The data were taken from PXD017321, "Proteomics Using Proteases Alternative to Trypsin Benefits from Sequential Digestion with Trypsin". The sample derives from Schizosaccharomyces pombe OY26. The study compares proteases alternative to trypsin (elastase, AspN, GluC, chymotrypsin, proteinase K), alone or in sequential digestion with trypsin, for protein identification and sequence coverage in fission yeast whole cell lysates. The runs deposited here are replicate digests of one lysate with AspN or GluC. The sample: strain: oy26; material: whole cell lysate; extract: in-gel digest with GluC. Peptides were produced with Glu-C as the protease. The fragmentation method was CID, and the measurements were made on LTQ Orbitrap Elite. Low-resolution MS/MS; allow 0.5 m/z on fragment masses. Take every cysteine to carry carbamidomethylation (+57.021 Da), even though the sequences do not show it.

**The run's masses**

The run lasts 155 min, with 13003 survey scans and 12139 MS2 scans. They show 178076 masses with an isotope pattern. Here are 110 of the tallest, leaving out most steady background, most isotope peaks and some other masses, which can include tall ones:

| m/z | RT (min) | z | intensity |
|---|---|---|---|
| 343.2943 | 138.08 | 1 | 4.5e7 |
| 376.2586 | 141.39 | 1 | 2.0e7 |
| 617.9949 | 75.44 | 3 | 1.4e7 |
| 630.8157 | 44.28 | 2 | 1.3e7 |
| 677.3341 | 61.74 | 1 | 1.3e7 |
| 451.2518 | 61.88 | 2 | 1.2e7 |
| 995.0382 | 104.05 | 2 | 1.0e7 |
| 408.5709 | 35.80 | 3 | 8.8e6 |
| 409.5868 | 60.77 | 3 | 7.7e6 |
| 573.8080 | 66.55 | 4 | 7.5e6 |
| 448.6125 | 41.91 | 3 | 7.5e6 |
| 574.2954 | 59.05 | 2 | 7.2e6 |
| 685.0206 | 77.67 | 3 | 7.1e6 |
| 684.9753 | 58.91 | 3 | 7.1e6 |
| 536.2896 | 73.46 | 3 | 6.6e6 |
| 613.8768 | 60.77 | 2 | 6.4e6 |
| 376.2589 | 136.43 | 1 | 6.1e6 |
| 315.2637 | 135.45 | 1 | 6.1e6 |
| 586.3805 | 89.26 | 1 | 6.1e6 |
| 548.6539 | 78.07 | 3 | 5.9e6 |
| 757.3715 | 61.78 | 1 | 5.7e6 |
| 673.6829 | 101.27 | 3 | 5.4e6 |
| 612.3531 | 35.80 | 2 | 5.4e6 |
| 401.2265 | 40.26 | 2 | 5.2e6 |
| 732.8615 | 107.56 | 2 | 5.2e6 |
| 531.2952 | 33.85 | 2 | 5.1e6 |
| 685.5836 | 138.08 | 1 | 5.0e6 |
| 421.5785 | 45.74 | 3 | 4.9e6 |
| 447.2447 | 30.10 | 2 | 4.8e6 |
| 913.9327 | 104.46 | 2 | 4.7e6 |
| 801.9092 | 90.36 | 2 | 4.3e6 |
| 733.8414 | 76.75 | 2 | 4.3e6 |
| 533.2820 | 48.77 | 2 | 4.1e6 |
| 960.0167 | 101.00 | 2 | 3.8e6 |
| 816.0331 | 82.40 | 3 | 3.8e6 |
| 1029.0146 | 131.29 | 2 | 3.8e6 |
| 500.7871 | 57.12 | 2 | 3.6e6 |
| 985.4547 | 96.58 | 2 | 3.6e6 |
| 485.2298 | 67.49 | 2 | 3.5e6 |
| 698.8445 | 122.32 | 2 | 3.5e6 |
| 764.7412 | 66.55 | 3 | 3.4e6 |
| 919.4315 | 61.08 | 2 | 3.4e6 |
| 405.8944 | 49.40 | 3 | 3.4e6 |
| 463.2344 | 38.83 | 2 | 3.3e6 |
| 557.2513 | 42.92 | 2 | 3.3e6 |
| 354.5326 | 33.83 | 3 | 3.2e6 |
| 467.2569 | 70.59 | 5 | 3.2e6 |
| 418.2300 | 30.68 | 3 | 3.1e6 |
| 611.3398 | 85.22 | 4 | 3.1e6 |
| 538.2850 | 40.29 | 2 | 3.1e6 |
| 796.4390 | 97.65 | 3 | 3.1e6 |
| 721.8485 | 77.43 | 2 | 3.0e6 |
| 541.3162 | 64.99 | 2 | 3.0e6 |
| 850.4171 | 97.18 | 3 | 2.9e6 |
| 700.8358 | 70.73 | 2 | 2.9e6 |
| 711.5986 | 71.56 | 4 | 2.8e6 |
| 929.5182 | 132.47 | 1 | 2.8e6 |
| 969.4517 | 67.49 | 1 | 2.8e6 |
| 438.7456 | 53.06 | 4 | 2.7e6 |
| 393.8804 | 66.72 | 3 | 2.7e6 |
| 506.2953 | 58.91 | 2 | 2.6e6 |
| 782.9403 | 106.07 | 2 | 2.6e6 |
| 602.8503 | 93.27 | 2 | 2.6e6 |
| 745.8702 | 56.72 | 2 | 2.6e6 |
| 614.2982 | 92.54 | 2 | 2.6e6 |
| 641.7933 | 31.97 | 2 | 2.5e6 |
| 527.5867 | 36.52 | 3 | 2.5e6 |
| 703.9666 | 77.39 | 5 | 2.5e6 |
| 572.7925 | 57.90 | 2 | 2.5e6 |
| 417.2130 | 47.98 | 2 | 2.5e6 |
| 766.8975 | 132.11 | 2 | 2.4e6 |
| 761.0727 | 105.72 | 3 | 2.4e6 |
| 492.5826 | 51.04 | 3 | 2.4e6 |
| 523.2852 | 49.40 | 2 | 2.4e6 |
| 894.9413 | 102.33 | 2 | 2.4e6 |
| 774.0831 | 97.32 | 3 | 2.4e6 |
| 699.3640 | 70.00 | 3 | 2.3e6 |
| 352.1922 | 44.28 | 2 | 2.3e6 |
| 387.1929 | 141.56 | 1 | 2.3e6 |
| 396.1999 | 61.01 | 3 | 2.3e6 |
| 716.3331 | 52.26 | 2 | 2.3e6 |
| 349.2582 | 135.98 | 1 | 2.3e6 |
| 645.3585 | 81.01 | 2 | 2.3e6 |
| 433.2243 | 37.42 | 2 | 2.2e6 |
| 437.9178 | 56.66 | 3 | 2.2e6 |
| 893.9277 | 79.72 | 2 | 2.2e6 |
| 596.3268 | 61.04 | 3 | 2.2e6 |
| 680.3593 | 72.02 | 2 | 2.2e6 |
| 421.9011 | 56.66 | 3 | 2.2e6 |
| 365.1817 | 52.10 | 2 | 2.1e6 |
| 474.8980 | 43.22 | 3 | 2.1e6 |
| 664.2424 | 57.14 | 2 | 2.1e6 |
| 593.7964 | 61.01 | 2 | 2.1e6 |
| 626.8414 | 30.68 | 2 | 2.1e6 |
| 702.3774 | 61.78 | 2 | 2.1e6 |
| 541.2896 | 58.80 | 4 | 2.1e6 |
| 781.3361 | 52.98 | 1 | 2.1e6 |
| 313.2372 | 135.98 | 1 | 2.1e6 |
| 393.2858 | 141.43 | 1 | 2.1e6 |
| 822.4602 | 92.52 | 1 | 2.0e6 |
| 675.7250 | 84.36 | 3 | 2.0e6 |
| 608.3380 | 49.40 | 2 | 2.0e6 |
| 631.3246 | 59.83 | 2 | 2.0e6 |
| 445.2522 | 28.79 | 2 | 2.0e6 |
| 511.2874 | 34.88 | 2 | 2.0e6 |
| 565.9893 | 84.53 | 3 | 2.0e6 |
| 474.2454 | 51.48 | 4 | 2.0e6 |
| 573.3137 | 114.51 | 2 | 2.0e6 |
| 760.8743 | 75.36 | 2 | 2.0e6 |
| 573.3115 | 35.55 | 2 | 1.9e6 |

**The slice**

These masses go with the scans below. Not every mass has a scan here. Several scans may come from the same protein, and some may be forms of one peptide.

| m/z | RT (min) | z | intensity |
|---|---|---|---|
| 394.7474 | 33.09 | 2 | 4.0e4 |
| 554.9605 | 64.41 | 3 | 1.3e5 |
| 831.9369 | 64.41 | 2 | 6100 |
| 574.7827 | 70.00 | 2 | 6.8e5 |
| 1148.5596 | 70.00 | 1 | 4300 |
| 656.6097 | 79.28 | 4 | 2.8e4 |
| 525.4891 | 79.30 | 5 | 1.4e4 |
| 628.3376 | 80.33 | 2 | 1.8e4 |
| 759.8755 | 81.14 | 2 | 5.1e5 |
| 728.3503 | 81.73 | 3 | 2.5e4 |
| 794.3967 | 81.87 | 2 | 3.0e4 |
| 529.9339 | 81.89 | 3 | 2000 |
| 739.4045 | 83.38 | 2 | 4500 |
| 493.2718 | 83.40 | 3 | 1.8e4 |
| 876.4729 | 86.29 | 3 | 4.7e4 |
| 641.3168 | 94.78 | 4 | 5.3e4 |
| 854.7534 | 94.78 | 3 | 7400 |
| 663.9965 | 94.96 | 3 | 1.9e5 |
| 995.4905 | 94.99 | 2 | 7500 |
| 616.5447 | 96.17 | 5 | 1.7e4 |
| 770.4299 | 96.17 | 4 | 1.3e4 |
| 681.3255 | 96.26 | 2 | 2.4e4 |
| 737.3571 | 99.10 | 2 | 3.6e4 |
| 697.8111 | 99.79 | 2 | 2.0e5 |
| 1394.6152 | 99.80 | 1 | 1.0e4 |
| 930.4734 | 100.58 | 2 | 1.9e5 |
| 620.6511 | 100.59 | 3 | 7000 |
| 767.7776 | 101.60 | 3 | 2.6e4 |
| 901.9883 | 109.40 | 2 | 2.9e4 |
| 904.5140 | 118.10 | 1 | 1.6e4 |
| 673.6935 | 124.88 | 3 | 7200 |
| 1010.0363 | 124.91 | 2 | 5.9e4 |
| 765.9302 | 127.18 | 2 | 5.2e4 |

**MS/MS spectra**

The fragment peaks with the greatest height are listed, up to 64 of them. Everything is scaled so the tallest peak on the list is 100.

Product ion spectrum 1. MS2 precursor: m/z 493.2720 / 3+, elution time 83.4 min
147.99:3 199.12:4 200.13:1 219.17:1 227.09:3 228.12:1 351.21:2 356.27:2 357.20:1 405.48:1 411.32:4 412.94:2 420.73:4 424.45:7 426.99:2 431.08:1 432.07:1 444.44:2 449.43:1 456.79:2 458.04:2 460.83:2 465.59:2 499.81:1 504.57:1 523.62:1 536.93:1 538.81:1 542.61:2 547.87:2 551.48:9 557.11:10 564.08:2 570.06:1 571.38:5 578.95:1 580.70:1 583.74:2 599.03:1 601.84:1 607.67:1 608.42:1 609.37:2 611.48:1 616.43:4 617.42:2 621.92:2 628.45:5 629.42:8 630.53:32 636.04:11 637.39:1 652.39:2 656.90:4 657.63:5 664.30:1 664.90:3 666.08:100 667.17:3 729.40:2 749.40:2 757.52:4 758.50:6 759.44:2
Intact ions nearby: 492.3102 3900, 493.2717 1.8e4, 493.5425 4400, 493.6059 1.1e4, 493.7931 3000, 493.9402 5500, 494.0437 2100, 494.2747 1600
Proposed sequence: KTVATDILRNFAE, 0.99
Peak identities:
  147.99 y1
  557.11 b10^2+
  630.53 b11^2+
  636.04 y5
  666.08 b12^2+

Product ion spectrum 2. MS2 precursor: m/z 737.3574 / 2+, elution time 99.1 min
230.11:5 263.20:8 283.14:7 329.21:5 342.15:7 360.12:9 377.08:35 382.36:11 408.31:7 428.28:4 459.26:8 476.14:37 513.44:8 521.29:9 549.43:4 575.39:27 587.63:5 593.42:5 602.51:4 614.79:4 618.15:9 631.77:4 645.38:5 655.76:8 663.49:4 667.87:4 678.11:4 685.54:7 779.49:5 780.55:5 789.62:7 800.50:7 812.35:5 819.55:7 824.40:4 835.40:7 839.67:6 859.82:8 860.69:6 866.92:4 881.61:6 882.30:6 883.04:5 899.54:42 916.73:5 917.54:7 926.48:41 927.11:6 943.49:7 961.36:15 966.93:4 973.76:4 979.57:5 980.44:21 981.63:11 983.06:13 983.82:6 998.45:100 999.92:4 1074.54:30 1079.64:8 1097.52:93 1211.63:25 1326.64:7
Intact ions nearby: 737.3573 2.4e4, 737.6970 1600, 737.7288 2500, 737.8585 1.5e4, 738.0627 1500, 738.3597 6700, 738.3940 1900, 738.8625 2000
Proposed sequence: NVSVLGDDVVVNDE, 0.99
Peak identities:
  263.20 y2
  283.14 b3-18
  360.12 y3-17
  377.08 y3
  382.36 b4-18
  459.26 y4-17
  476.14 y4
  513.44 b5
  575.39 y5
  685.54 b7
  800.50 b8
  882.30 b9-17
  899.54 b9
  943.49 y9-18
  961.36 y9
  980.44 b10-18
  981.63 b10-18 iso1
  998.45 b10
  1074.54 y10
  1079.64 b11-18
  1097.52 b11
  1211.63 b12
  1326.64 b13

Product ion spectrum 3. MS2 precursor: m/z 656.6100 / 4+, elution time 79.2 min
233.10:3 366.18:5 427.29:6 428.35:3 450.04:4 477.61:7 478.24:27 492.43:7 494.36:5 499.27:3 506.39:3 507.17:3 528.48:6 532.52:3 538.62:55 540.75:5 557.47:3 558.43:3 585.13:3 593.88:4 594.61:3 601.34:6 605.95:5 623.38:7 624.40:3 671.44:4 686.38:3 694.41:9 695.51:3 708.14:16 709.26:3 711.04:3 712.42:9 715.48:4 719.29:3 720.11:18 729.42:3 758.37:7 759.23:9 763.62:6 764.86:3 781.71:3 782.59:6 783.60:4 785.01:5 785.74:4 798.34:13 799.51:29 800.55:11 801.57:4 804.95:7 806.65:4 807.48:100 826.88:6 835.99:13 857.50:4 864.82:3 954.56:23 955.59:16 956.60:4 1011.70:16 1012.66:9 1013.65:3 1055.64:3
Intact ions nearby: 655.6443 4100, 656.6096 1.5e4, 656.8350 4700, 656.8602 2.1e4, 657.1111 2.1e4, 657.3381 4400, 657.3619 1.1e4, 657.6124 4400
Proposed sequence: VIKKSLNDLPTIDMTPYAEKPIH, 0.99
Peak identities:
  366.18 y3
  478.24 y8^2+
  494.36 y4
  538.62 y14^3+
  623.38 y5
  624.40 y5 iso1
  694.41 y6
  695.51 y6 iso1
  708.14 y12^2+
  758.37 y13^2+
  785.01 b14^2+
  857.50 y7
  954.56 y8
  955.59 y8 iso1
  1011.70 b9
  1012.66 b9 iso1
  1055.64 y9

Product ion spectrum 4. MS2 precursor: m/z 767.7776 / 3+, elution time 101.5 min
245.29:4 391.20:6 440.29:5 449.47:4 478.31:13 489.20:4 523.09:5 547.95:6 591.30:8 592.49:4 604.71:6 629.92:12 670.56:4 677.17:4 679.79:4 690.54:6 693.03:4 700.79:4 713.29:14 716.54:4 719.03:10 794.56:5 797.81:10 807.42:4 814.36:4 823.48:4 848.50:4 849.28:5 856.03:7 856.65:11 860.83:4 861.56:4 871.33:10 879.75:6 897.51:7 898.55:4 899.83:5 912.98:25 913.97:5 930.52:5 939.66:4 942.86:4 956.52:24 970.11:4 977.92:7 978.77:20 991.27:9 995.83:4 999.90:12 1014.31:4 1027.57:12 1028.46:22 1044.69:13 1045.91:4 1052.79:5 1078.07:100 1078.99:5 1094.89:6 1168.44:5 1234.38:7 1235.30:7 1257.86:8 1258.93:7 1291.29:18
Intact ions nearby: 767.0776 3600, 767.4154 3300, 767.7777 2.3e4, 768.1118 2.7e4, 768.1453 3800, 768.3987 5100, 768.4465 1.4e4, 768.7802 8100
Proposed sequence: VVILGKAISGGVYPVSAVLSSRE, 0.99
Peak identities:
  391.20 y3
  478.31 y4
  547.95 b12^2+
  591.30 y5
  690.54 y6
  794.56 b8
  797.81 b17-18^2+
  848.50 y8
  912.98 b19^2+
  956.52 b20^2+
  978.77 b11-17
  999.90 b21^2+
  1027.57 y10-17
  1044.69 y10
  1078.07 b22^2+
  1094.89 b12
  1257.86 b13
  1258.93 b13 iso1

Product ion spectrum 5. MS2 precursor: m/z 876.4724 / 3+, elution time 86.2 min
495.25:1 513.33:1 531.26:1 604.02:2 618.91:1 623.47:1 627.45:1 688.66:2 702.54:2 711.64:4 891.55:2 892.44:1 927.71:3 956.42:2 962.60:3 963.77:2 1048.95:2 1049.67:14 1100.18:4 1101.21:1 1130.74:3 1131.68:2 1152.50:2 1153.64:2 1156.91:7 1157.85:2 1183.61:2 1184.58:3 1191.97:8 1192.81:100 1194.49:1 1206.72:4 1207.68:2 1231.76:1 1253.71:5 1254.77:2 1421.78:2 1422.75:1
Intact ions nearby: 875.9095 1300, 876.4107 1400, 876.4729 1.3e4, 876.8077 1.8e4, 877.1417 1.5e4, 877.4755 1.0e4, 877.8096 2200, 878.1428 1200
Proposed sequence: NSDLTPARTPVTPAPLEKPVNLAPE, 0.90
Peak identities:
  531.26 b5
  711.64 b14^2+
  1152.50 b11
  1156.91 b22^2+
  1206.72 y11
  1207.68 y11 iso1
  1253.71 b12
  1254.77 b12 iso1
  1421.78 b14
  1422.75 b14 iso1

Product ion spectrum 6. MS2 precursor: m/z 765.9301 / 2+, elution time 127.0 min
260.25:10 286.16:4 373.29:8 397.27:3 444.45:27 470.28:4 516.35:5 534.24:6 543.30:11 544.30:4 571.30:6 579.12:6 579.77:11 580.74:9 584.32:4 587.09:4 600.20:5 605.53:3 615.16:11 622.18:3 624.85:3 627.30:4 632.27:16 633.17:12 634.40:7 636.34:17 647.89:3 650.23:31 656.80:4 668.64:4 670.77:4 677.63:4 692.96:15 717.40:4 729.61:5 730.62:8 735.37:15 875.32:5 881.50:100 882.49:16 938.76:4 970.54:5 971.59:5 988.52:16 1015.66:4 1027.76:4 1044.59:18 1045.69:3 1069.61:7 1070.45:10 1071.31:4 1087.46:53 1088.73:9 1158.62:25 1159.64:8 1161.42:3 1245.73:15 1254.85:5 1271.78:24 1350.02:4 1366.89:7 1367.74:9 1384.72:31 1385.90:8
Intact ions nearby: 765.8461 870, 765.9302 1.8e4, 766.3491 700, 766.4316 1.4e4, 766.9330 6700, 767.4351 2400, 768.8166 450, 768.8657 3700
Proposed sequence: SVVSNYPQLVALLQ, 0.99
Peak identities:
  260.25 y2
  286.16 b3
  444.45 y4
  470.28 b5-17
  543.30 y5
  544.30 y5 iso1
  632.27 b6-18
  650.23 b6
  875.32 b8
  881.50 y8
  882.49 y8 iso1
  970.54 b9-18
  971.59 b9-17
  988.52 b9
  1044.59 y9
  1045.69 y9 iso1
  1069.61 b10-18
  1070.45 b10-17
  1071.31 b10-17 iso1
  1087.46 b10
  1158.62 y10 or b11
  1245.73 y11
  1271.78 b12
  1366.89 b13-18
  1367.74 b13-17
  1384.72 b13
  1385.90 b13 iso1

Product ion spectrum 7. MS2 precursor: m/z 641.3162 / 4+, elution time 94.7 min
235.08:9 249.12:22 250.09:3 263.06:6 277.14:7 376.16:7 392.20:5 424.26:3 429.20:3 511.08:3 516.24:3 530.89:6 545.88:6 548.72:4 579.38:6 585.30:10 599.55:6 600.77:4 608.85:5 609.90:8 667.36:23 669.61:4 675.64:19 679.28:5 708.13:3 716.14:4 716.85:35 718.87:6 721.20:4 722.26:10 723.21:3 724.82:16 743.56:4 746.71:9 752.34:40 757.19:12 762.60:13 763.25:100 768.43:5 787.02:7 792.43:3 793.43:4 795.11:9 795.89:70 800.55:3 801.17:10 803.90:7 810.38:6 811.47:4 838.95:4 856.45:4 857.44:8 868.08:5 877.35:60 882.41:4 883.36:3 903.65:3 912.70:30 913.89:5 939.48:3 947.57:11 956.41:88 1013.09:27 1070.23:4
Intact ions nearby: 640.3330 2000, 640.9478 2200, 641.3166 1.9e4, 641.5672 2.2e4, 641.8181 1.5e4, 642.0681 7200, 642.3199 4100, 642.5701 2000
Proposed sequence: YLDFLSAYSAVNQGHCHPKIIE, 0.99
Peak identities:
  249.12 a2
  277.14 b2
  392.20 b3
  585.30 y15^3+
  599.55 y5
  609.90 y10^2+
  675.64 y18^3+
  716.85 y12^2+
  752.34 y13^2+
  792.43 b7-18
  795.89 y14^2+
  810.38 b7
  811.47 b7 iso1
  877.35 y15^2+
  912.70 y16^2+
  956.41 y17^2+

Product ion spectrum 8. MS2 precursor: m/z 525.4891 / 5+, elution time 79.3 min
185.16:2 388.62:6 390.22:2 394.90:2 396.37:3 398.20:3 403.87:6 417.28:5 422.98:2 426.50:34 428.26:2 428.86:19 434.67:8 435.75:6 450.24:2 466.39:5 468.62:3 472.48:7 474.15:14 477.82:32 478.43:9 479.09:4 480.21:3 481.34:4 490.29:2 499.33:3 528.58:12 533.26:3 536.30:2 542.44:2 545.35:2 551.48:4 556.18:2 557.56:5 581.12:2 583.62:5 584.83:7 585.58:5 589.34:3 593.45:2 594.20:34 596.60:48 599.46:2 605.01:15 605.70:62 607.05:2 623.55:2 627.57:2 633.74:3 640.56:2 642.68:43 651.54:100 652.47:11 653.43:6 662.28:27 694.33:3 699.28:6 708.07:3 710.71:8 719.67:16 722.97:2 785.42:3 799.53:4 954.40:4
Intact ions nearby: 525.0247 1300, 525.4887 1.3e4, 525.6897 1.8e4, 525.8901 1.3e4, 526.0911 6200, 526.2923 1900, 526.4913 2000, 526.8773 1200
Same neutral mass as scan 3, in a different charge state and at about the same time. Shared peaks include scan 3's y6, y8, y8^2+ and y12^2+.
Proposed sequence: VIKKSLNDLPTIDMTPYAEKPIH, 0.99
Peak identities:
  185.16 a2
  474.15 b13-18^3+
  477.82 y8^2+
  528.58 y9^2+ or a5
  594.20 y10^2+
  596.60 b11-18^2+
  605.70 b11^2+
  651.54 y11^2+
  662.28 b12^2+
  694.33 y6
  708.07 y12^2+
  710.71 b13-18^2+ or b19^3+
  719.67 b13^2+
  954.40 y8

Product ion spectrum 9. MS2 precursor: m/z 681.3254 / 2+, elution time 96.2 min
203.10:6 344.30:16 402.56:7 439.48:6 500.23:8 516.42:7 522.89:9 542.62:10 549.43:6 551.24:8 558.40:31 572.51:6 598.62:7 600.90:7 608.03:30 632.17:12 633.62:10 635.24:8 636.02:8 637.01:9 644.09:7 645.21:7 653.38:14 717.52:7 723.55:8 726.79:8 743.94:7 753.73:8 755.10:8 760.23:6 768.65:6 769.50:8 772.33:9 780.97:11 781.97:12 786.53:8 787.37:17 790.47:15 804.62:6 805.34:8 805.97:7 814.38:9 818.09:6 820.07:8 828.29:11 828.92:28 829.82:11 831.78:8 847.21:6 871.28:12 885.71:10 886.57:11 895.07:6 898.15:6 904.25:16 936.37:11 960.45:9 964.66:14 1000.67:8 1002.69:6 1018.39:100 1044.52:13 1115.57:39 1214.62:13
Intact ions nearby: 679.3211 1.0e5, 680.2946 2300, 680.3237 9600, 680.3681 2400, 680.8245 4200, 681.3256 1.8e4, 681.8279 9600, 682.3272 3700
Proposed sequence: MVIPMNTGAEAVE, 0.99
Peak identities:
  203.10 a2
  344.30 b3
  500.23 y5-18
  769.50 b7-18
  772.33 y8-18
  787.37 b7
  790.47 y8
  1018.39 y10
  1044.52 b10
  1115.57 b11
  1214.62 b12

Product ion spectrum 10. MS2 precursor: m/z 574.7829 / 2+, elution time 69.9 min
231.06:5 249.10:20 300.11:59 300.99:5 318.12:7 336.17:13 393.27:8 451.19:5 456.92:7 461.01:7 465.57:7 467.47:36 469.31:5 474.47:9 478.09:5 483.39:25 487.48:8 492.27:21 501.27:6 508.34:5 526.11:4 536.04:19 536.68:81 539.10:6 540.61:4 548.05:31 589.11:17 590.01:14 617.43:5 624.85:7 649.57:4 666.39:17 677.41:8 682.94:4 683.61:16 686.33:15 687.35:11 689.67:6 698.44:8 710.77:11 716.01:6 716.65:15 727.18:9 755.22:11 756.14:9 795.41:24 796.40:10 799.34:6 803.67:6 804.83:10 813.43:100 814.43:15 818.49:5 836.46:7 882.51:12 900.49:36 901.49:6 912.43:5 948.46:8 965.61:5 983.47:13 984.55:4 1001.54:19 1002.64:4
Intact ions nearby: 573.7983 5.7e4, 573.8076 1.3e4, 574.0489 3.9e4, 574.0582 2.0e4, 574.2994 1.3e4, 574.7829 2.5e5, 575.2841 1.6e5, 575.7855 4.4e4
Proposed sequence: SLLHNTFSTE, 0.99
Peak identities:
  231.06 y2-18
  249.10 y2
  318.12 y3-18
  336.17 y3
  451.19 b4
  666.39 b6
  698.44 y6
  795.41 b7-18
  813.43 b7
  814.43 b7 iso1
  882.51 b8-18
  900.49 b8
  901.49 b8 iso1
  948.46 y8
  983.47 b9-18
  1001.54 b9
  1002.64 b9 iso1

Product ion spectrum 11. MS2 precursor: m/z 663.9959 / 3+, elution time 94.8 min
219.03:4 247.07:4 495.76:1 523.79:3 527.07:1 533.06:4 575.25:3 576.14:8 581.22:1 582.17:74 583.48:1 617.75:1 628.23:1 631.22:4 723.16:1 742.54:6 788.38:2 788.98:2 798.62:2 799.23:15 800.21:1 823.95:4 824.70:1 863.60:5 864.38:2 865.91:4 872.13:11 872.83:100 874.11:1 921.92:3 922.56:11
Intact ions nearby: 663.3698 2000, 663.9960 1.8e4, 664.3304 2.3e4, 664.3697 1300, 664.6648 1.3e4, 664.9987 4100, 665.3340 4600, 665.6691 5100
Proposed sequence: VFPAMVNDKQLHSFDLE, 0.90
Peak identities:
  219.03 a2
  247.07 b2
  582.17 y15^3+
  631.22 y16^3+
  788.38 y13^2+
  799.23 b14-18^2+
  823.95 y14^2+
  863.60 y15-18^2+
  872.83 y15^2+
  921.92 b16^2+

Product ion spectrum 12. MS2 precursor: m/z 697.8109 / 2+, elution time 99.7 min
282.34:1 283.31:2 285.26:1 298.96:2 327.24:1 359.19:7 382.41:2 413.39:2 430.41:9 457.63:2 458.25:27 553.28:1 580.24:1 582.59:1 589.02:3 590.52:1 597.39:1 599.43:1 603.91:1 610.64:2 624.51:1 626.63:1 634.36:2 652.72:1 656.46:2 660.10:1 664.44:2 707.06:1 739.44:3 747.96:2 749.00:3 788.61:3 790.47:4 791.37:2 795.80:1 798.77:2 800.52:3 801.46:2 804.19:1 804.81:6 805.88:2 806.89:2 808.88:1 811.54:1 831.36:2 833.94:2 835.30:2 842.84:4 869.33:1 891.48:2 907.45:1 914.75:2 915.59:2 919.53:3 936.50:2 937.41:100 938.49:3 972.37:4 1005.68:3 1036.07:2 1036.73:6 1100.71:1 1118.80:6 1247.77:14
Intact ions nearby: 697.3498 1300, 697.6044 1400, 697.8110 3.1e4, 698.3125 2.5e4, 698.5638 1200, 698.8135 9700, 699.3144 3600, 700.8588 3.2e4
Proposed sequence: AGVMVPDDGYLEE, 0.99
Peak identities:
  359.19 b4
  430.41 a5
  458.25 b5
  919.53 y8-18
  937.41 y8
  938.49 y8 iso1
  1005.68 b10
  1036.73 y9
  1118.80 b11
  1247.77 b12

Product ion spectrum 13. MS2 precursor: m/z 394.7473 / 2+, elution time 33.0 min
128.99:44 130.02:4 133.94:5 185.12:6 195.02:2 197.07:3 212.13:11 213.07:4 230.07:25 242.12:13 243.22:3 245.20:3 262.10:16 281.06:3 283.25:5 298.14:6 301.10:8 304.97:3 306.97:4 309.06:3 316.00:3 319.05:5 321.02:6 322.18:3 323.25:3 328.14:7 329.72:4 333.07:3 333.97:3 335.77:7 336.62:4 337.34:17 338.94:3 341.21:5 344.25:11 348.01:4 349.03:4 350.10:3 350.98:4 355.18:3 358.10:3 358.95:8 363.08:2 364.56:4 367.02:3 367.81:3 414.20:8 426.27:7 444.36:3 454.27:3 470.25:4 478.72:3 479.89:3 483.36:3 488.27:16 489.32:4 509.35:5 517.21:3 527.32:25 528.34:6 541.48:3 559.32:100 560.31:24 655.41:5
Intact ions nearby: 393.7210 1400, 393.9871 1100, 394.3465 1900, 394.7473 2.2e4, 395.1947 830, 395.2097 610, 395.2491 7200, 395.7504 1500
Proposed sequence: TKALLKD, 0.90
Peak identities:
  133.94 y1
  212.13 b2-18
  230.07 b2
  262.10 y2
  301.10 b3
  344.25 y6^2+
  414.20 b4
  470.25 y4-18
  488.27 y4
  489.32 y4 iso1
  509.35 b5-18
  527.32 b5
  528.34 b5 iso1
  559.32 y5
  560.31 y5 iso1
  655.41 b6

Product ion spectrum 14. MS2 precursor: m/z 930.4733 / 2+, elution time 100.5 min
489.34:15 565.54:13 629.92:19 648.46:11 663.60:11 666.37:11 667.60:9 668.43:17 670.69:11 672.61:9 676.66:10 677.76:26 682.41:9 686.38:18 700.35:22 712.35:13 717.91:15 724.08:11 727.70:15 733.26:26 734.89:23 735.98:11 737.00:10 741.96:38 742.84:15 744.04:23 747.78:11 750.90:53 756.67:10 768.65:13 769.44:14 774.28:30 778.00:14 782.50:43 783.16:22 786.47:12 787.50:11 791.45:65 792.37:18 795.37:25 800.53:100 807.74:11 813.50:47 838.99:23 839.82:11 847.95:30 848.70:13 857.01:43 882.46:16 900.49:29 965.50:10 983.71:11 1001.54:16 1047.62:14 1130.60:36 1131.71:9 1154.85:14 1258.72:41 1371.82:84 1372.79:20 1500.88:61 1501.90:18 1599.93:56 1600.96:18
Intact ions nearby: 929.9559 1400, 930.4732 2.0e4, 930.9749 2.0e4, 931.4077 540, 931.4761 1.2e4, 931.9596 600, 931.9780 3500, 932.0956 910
Against scan 10, the neutral mass is about 711.38 Da heavier. Recurring here: that scan's b6, b7, b8 and b9. Moved by the same mass: scan 10's y3 to 1047.62 (y9 here).
Proposed sequence: SLLHNTFSTEQIEVLE, 0.99
Peak identities:
  489.34 y4
  565.54 b5
  629.92 b11^2+
  648.46 b6-18
  666.37 b6
  750.90 b13^2+
  774.28 y13^2+
  800.53 b14^2+
  813.50 b7
  857.01 b15^2+
  882.46 b8-18
  900.49 b8
  1001.54 b9
  1047.62 y9
  1130.60 b10
  1131.71 b10 iso1
  1258.72 b11
  1371.82 b12
  1372.79 b12 iso1
  1500.88 b13
  1501.90 b13 iso1
  1599.93 b14
  1600.96 b14 iso1

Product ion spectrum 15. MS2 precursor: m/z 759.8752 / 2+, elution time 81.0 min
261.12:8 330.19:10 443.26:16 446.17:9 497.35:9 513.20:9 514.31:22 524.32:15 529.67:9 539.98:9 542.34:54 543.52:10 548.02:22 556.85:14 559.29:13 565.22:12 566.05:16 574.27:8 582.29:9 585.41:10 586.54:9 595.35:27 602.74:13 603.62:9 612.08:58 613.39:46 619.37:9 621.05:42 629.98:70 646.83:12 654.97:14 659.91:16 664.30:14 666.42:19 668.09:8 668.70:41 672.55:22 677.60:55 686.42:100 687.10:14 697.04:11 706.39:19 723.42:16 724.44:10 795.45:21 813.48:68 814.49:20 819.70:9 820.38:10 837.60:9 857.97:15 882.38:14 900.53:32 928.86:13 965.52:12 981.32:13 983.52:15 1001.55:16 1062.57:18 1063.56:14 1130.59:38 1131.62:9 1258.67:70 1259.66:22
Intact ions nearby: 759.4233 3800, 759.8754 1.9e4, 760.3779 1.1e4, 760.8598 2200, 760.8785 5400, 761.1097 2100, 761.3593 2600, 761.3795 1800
Compared with scan 14, this peptide measures about 341.20 Da lighter. The peaks in common include that scan's b5, b6, b7, b8, b9, b10, b11 and b11^2+. Shifted by that mass, divided by the ion's charge: that scan's b15^2+ to 686.42 (b12^2+ here), y9 to 706.39 (y6 here).
Proposed sequence: SLLHNTFSTEQIE, 0.99
Peak identities:
  261.12 y2
  565.22 b5
  619.37 y5
  629.98 b11^2+
  659.91 y11^2+
  666.42 b6
  686.42 b12^2+
  706.39 y6
  795.45 b7-18
  813.48 b7
  814.49 b7 iso1
  900.53 b8
  983.52 b9-18
  1001.55 b9
  1130.59 b10
  1131.62 b10 iso1
  1258.67 b11
  1259.66 b11 iso1

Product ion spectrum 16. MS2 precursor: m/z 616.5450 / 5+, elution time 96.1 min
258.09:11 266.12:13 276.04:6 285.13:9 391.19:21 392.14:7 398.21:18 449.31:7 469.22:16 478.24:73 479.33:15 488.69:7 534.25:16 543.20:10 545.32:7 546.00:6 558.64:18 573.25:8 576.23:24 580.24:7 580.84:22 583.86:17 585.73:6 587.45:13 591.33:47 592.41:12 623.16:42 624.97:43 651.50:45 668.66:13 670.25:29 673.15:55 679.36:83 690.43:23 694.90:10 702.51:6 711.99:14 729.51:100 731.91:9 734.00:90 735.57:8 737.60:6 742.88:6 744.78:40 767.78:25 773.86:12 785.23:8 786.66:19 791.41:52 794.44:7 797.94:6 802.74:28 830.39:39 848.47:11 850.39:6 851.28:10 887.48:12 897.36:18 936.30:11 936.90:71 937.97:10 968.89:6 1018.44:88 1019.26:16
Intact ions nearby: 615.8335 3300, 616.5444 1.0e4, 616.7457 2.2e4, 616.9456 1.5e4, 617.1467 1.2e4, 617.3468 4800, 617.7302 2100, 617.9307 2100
Relative to scan 4, the neutral mass is about 777.38 Da heavier. The peaks in common include scan 4's y3, y4, y5, y6 and y8. Shifted by that mass, divided by the ion's charge: scan 4's b12^2+ to 936.90 (b19^2+ here).
Proposed sequence: HSNVKPDVVILGKAISGGVYPVSAVLSSRE, 0.99
Peak identities:
  391.19 y3
  392.14 y3 iso1
  478.24 y4
  479.33 y4 iso1
  488.69 b9^2+
  545.32 b10^2+
  573.25 y5-18
  591.33 y5
  592.41 y5 iso1
  624.97 b19^3+
  679.36 b20^3+
  690.43 y6
  744.78 b22^3+
  786.66 b15^2+
  830.39 b16^2+ or b25^3+
  848.47 y8
  887.48 b18^2+
  936.90 b19^2+
  1018.44 b20^2+

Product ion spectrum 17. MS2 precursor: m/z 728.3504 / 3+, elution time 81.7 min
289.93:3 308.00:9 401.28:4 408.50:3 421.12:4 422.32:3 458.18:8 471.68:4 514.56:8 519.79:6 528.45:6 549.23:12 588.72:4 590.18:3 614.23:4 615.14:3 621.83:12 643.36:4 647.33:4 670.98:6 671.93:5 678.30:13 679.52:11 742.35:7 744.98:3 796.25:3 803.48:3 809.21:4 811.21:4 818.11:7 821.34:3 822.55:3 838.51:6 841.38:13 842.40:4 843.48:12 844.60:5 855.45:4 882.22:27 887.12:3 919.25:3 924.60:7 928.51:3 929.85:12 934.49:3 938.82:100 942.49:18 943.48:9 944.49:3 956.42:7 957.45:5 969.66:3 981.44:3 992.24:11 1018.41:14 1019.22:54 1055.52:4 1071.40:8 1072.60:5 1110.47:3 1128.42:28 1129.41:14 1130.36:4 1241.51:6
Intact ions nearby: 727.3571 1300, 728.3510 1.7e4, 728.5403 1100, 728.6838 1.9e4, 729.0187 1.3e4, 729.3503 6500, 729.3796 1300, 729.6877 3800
Proposed sequence: SIKTCGPVVLGDDYEKLCE, 0.99
Peak identities:
  308.00 y2
  421.12 y3
  528.45 b10^2+
  549.23 y4
  647.33 b6
  670.98 y11^2+
  678.30 y5
  841.38 y6
  842.40 y6 iso1
  843.48 b8
  844.60 b8 iso1
  882.22 b16^2+
  929.85 b17-18^2+ or b17-17^2+
  938.82 b17^2+
  942.49 b9
  943.48 b9 iso1
  956.42 y7
  957.45 y7 iso1
  992.24 y17^2+
  1018.41 b18^2+
  1055.52 b10
  1071.40 y8
  1072.60 y8 iso1
  1110.47 y9-18
  1128.42 y9
  1129.41 y9 iso1
  1241.51 y10

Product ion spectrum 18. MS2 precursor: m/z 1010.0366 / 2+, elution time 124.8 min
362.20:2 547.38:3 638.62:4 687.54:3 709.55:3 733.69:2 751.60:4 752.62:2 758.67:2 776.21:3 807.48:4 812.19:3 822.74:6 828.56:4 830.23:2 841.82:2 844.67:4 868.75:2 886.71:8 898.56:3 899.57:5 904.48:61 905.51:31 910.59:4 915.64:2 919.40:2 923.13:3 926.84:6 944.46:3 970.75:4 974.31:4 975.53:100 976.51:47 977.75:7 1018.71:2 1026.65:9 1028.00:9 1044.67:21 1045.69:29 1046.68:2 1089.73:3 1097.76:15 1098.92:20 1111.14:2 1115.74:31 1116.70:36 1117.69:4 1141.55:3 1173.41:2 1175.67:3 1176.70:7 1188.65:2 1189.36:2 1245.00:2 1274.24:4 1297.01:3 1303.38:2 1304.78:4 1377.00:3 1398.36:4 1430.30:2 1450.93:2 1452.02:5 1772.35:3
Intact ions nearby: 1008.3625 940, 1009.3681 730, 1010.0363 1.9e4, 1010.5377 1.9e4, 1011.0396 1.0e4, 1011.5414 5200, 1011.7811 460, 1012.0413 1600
Proposed sequence: LTQLLFQSIAPDTTQITE, 0.90
Peak identities:
  362.20 y3
  807.48 y7
  844.67 b7
  904.48 y8
  905.51 y8 iso1
  975.53 y9
  976.51 y9 iso1
  1026.65 b9-18
  1044.67 b9
  1097.76 b10-18
  1098.92 b10-17
  1115.74 b10
  1175.67 y11

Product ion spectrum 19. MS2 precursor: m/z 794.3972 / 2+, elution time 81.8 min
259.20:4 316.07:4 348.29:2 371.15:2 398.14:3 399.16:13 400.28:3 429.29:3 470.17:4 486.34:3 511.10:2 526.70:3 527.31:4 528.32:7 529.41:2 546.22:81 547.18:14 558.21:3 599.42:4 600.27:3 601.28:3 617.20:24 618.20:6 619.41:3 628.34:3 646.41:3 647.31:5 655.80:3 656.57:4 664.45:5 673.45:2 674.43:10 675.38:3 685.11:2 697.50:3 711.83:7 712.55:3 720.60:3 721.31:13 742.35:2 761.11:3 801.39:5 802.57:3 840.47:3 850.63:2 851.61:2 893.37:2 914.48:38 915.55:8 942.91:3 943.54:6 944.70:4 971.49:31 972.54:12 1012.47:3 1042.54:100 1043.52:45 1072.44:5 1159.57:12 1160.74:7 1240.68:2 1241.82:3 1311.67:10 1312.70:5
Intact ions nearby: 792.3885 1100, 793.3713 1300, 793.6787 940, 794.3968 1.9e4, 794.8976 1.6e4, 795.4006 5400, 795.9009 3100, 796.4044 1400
Proposed sequence: SDILSERIGAPTAEE, 0.99
Peak identities:
  316.07 b3
  429.29 b4
  546.22 y5
  547.18 y5 iso1
  617.20 y6
  618.20 y6 iso1
  674.43 y7
  675.38 y7 iso1
  721.31 b14^2+
  801.39 b7
  802.57 b7 iso1
  914.48 b8
  915.55 b8 iso1
  971.49 b9
  972.54 b9 iso1
  1042.54 b10
  1043.52 b10 iso1
  1072.44 y10
  1159.57 y11
  1160.74 y11 iso1
  1240.68 b12
  1311.67 b13
  1312.70 b13 iso1

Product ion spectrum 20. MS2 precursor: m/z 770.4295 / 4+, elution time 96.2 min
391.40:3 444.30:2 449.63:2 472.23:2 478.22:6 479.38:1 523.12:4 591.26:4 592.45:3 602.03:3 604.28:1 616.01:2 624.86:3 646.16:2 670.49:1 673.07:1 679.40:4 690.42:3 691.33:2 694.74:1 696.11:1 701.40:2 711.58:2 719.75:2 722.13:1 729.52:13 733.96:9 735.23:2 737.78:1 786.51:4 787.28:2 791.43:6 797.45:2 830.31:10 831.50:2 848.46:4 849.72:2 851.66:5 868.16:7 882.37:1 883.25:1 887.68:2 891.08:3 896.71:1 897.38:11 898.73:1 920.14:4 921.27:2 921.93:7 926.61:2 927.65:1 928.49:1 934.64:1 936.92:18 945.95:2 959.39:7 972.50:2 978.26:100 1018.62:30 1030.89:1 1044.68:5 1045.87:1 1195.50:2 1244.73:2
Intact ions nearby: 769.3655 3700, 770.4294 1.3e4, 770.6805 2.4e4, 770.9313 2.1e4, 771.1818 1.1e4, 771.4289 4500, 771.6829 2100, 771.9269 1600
The same neutral mass as scan 16, in a different charge state and at about the same time. Shared peaks include scan 16's b15^2+, b19^2+, y4, y5, y6 and y8.
Proposed sequence: HSNVKPDVVILGKAISGGVYPVSAVLSSRE, 0.99
Peak identities:
  478.22 y4
  479.38 y4 iso1
  591.26 y5
  690.42 y6
  786.51 b15^2+
  830.31 b16^2+ or b25^3+
  848.46 y8
  936.92 b19^2+
  978.26 b29^3+
  1044.68 y10
  1045.87 y10 iso1

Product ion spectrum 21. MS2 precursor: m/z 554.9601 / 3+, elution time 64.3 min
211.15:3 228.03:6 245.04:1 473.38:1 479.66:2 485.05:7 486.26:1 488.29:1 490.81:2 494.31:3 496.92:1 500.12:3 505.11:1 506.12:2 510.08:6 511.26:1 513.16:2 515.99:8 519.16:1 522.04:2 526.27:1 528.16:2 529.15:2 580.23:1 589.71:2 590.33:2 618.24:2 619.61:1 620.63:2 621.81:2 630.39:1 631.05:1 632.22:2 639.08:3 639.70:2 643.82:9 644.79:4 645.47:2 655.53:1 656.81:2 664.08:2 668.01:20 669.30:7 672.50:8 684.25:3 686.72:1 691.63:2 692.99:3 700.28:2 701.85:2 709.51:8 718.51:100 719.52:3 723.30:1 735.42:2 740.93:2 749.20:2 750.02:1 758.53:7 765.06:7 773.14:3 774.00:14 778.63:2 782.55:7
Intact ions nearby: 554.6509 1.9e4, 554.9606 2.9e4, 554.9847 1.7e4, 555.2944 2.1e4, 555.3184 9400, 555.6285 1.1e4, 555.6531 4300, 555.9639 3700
Proposed sequence: VQTGVARTGKMLCIE, 0.99
Peak identities:
  211.15 b2-17
  228.03 b2
  621.81 b12^2+
  668.01 y12^2+
  701.85 b13^2+
  718.51 y13^2+
  758.53 b14^2+
  782.55 y14^2+

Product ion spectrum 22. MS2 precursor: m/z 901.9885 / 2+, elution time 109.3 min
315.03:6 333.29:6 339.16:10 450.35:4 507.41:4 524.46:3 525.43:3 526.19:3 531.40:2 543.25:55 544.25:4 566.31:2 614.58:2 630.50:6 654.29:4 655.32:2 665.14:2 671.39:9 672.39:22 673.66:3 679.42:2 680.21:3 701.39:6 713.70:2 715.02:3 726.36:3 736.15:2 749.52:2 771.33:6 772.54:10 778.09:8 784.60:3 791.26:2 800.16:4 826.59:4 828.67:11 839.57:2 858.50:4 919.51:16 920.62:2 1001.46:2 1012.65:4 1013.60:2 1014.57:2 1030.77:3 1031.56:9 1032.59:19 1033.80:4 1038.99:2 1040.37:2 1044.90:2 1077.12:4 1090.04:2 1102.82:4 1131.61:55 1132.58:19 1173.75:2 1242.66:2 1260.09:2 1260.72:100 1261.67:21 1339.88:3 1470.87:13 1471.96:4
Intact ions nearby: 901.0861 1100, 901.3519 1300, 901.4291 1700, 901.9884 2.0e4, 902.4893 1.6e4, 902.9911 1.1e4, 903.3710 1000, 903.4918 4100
Proposed sequence: TFGPKVAAFLVEPIQGE, 0.99
Peak identities:
  333.29 y3
  526.19 y5-17
  531.40 b5
  543.25 y5
  544.25 y5 iso1
  630.50 b6
  654.29 y6-18
  672.39 y6
  701.39 b7
  749.52 y14^2+
  771.33 y7
  772.54 b8
  778.09 y15^2+
  828.67 b16^2+
  919.51 b9
  920.62 b9 iso1
  1031.56 y9
  1032.59 b10
  1131.61 b11
  1132.58 b11 iso1
  1242.66 b12-18
  1260.72 b12
  1261.67 b12 iso1
  1339.88 b13-18
  1470.87 b14
  1471.96 b14 iso1

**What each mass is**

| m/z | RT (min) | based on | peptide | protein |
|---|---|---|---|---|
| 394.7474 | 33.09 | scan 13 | TKALLKD | - |
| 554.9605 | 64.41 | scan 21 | VQTGVARTGKMLCIE | car2 |
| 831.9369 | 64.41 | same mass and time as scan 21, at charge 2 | VQTGVARTGKMLCIE | car2 |
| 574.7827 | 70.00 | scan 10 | SLLHNTFSTE | car2 |
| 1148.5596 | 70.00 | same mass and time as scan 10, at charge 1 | SLLHNTFSTE | car2 |
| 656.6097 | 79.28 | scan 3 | VIKKSLNDLPTIDMTPYAEKPIH | car2 |
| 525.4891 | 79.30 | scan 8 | VIKKSLNDLPTIDMTPYAEKPIH | car2 |
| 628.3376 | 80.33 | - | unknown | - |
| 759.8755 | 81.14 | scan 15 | SLLHNTFSTEQIE | car2 |
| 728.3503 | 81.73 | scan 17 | SIKTCGPVVLGDDYEKLCE | kap123 |
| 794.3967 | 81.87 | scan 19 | SDILSERIGAPTAEE | kap123 |
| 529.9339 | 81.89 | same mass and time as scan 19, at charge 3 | SDILSERIGAPTAEE | kap123 |
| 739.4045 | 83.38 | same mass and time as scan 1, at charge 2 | KTVATDILRNFAE | kap123 |
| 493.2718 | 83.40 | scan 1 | KTVATDILRNFAE | kap123 |
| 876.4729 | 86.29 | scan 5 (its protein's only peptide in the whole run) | NSDLTPARTPVTPAPLEKPVNLAPE | SPCC594.02c (rests on one peptide) |
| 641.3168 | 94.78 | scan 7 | YLDFLSAYSAVNQGHCHPKIIE | car2 |
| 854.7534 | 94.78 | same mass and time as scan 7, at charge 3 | YLDFLSAYSAVNQGHCHPKIIE | car2 |
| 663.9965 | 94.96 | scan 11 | VFPAMVNDKQLHSFDLE | mpg1 |
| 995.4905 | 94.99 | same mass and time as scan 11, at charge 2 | VFPAMVNDKQLHSFDLE | mpg1 |
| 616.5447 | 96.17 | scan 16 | HSNVKPDVVILGKAISGGVYPVSAVLSSRE | car2 |
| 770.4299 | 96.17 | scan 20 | HSNVKPDVVILGKAISGGVYPVSAVLSSRE | car2 |
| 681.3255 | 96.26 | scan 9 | MVIPMNTGAEAVE | car2 |
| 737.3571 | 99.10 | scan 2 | NVSVLGDDVVVNDE | mpg1 |
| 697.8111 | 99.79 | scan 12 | AGVMVPDDGYLEE | car2 |
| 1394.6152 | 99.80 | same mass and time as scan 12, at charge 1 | AGVMVPDDGYLEE | car2 |
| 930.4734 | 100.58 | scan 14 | SLLHNTFSTEQIEVLE | car2 |
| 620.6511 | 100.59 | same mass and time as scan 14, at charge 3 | SLLHNTFSTEQIEVLE | car2 |
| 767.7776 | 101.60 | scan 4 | VVILGKAISGGVYPVSAVLSSRE | car2 |
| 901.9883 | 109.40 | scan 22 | TFGPKVAAFLVEPIQGE | car2 |
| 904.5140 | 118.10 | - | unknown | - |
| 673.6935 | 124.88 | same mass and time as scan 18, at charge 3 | LTQLLFQSIAPDTTQITE | kap123 |
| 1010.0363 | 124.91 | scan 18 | LTQLLFQSIAPDTTQITE | kap123 |
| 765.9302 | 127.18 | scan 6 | SVVSNYPQLVALLQ | kap123 |

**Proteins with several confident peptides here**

- Scans 1, 6, 17, 18 and 19: 5 peptides of Probable importin subunit beta-4 (kap123, O60100). These scans cover residues 9-26, 609-623, 755-786 and 1054-1067 of its 1067 residues.
- Scans 2 and 11: 2 peptides of Mannose-1-phosphate guanyltransferase (mpg1, O74484). These scans cover residues 198-214 and 324-337 of its 363 residues.
- Scans 3, 4, 7, 8, 9, 10, 12, 14, 15, 16, 20, 21 and 22: 11 peptides of Ornithine aminotransferase car2 (car2, Q9P7L5). These scans cover residues 5-20, 51-72, 108-120, 202-231, 248-292 and 416-438 of its 438 residues.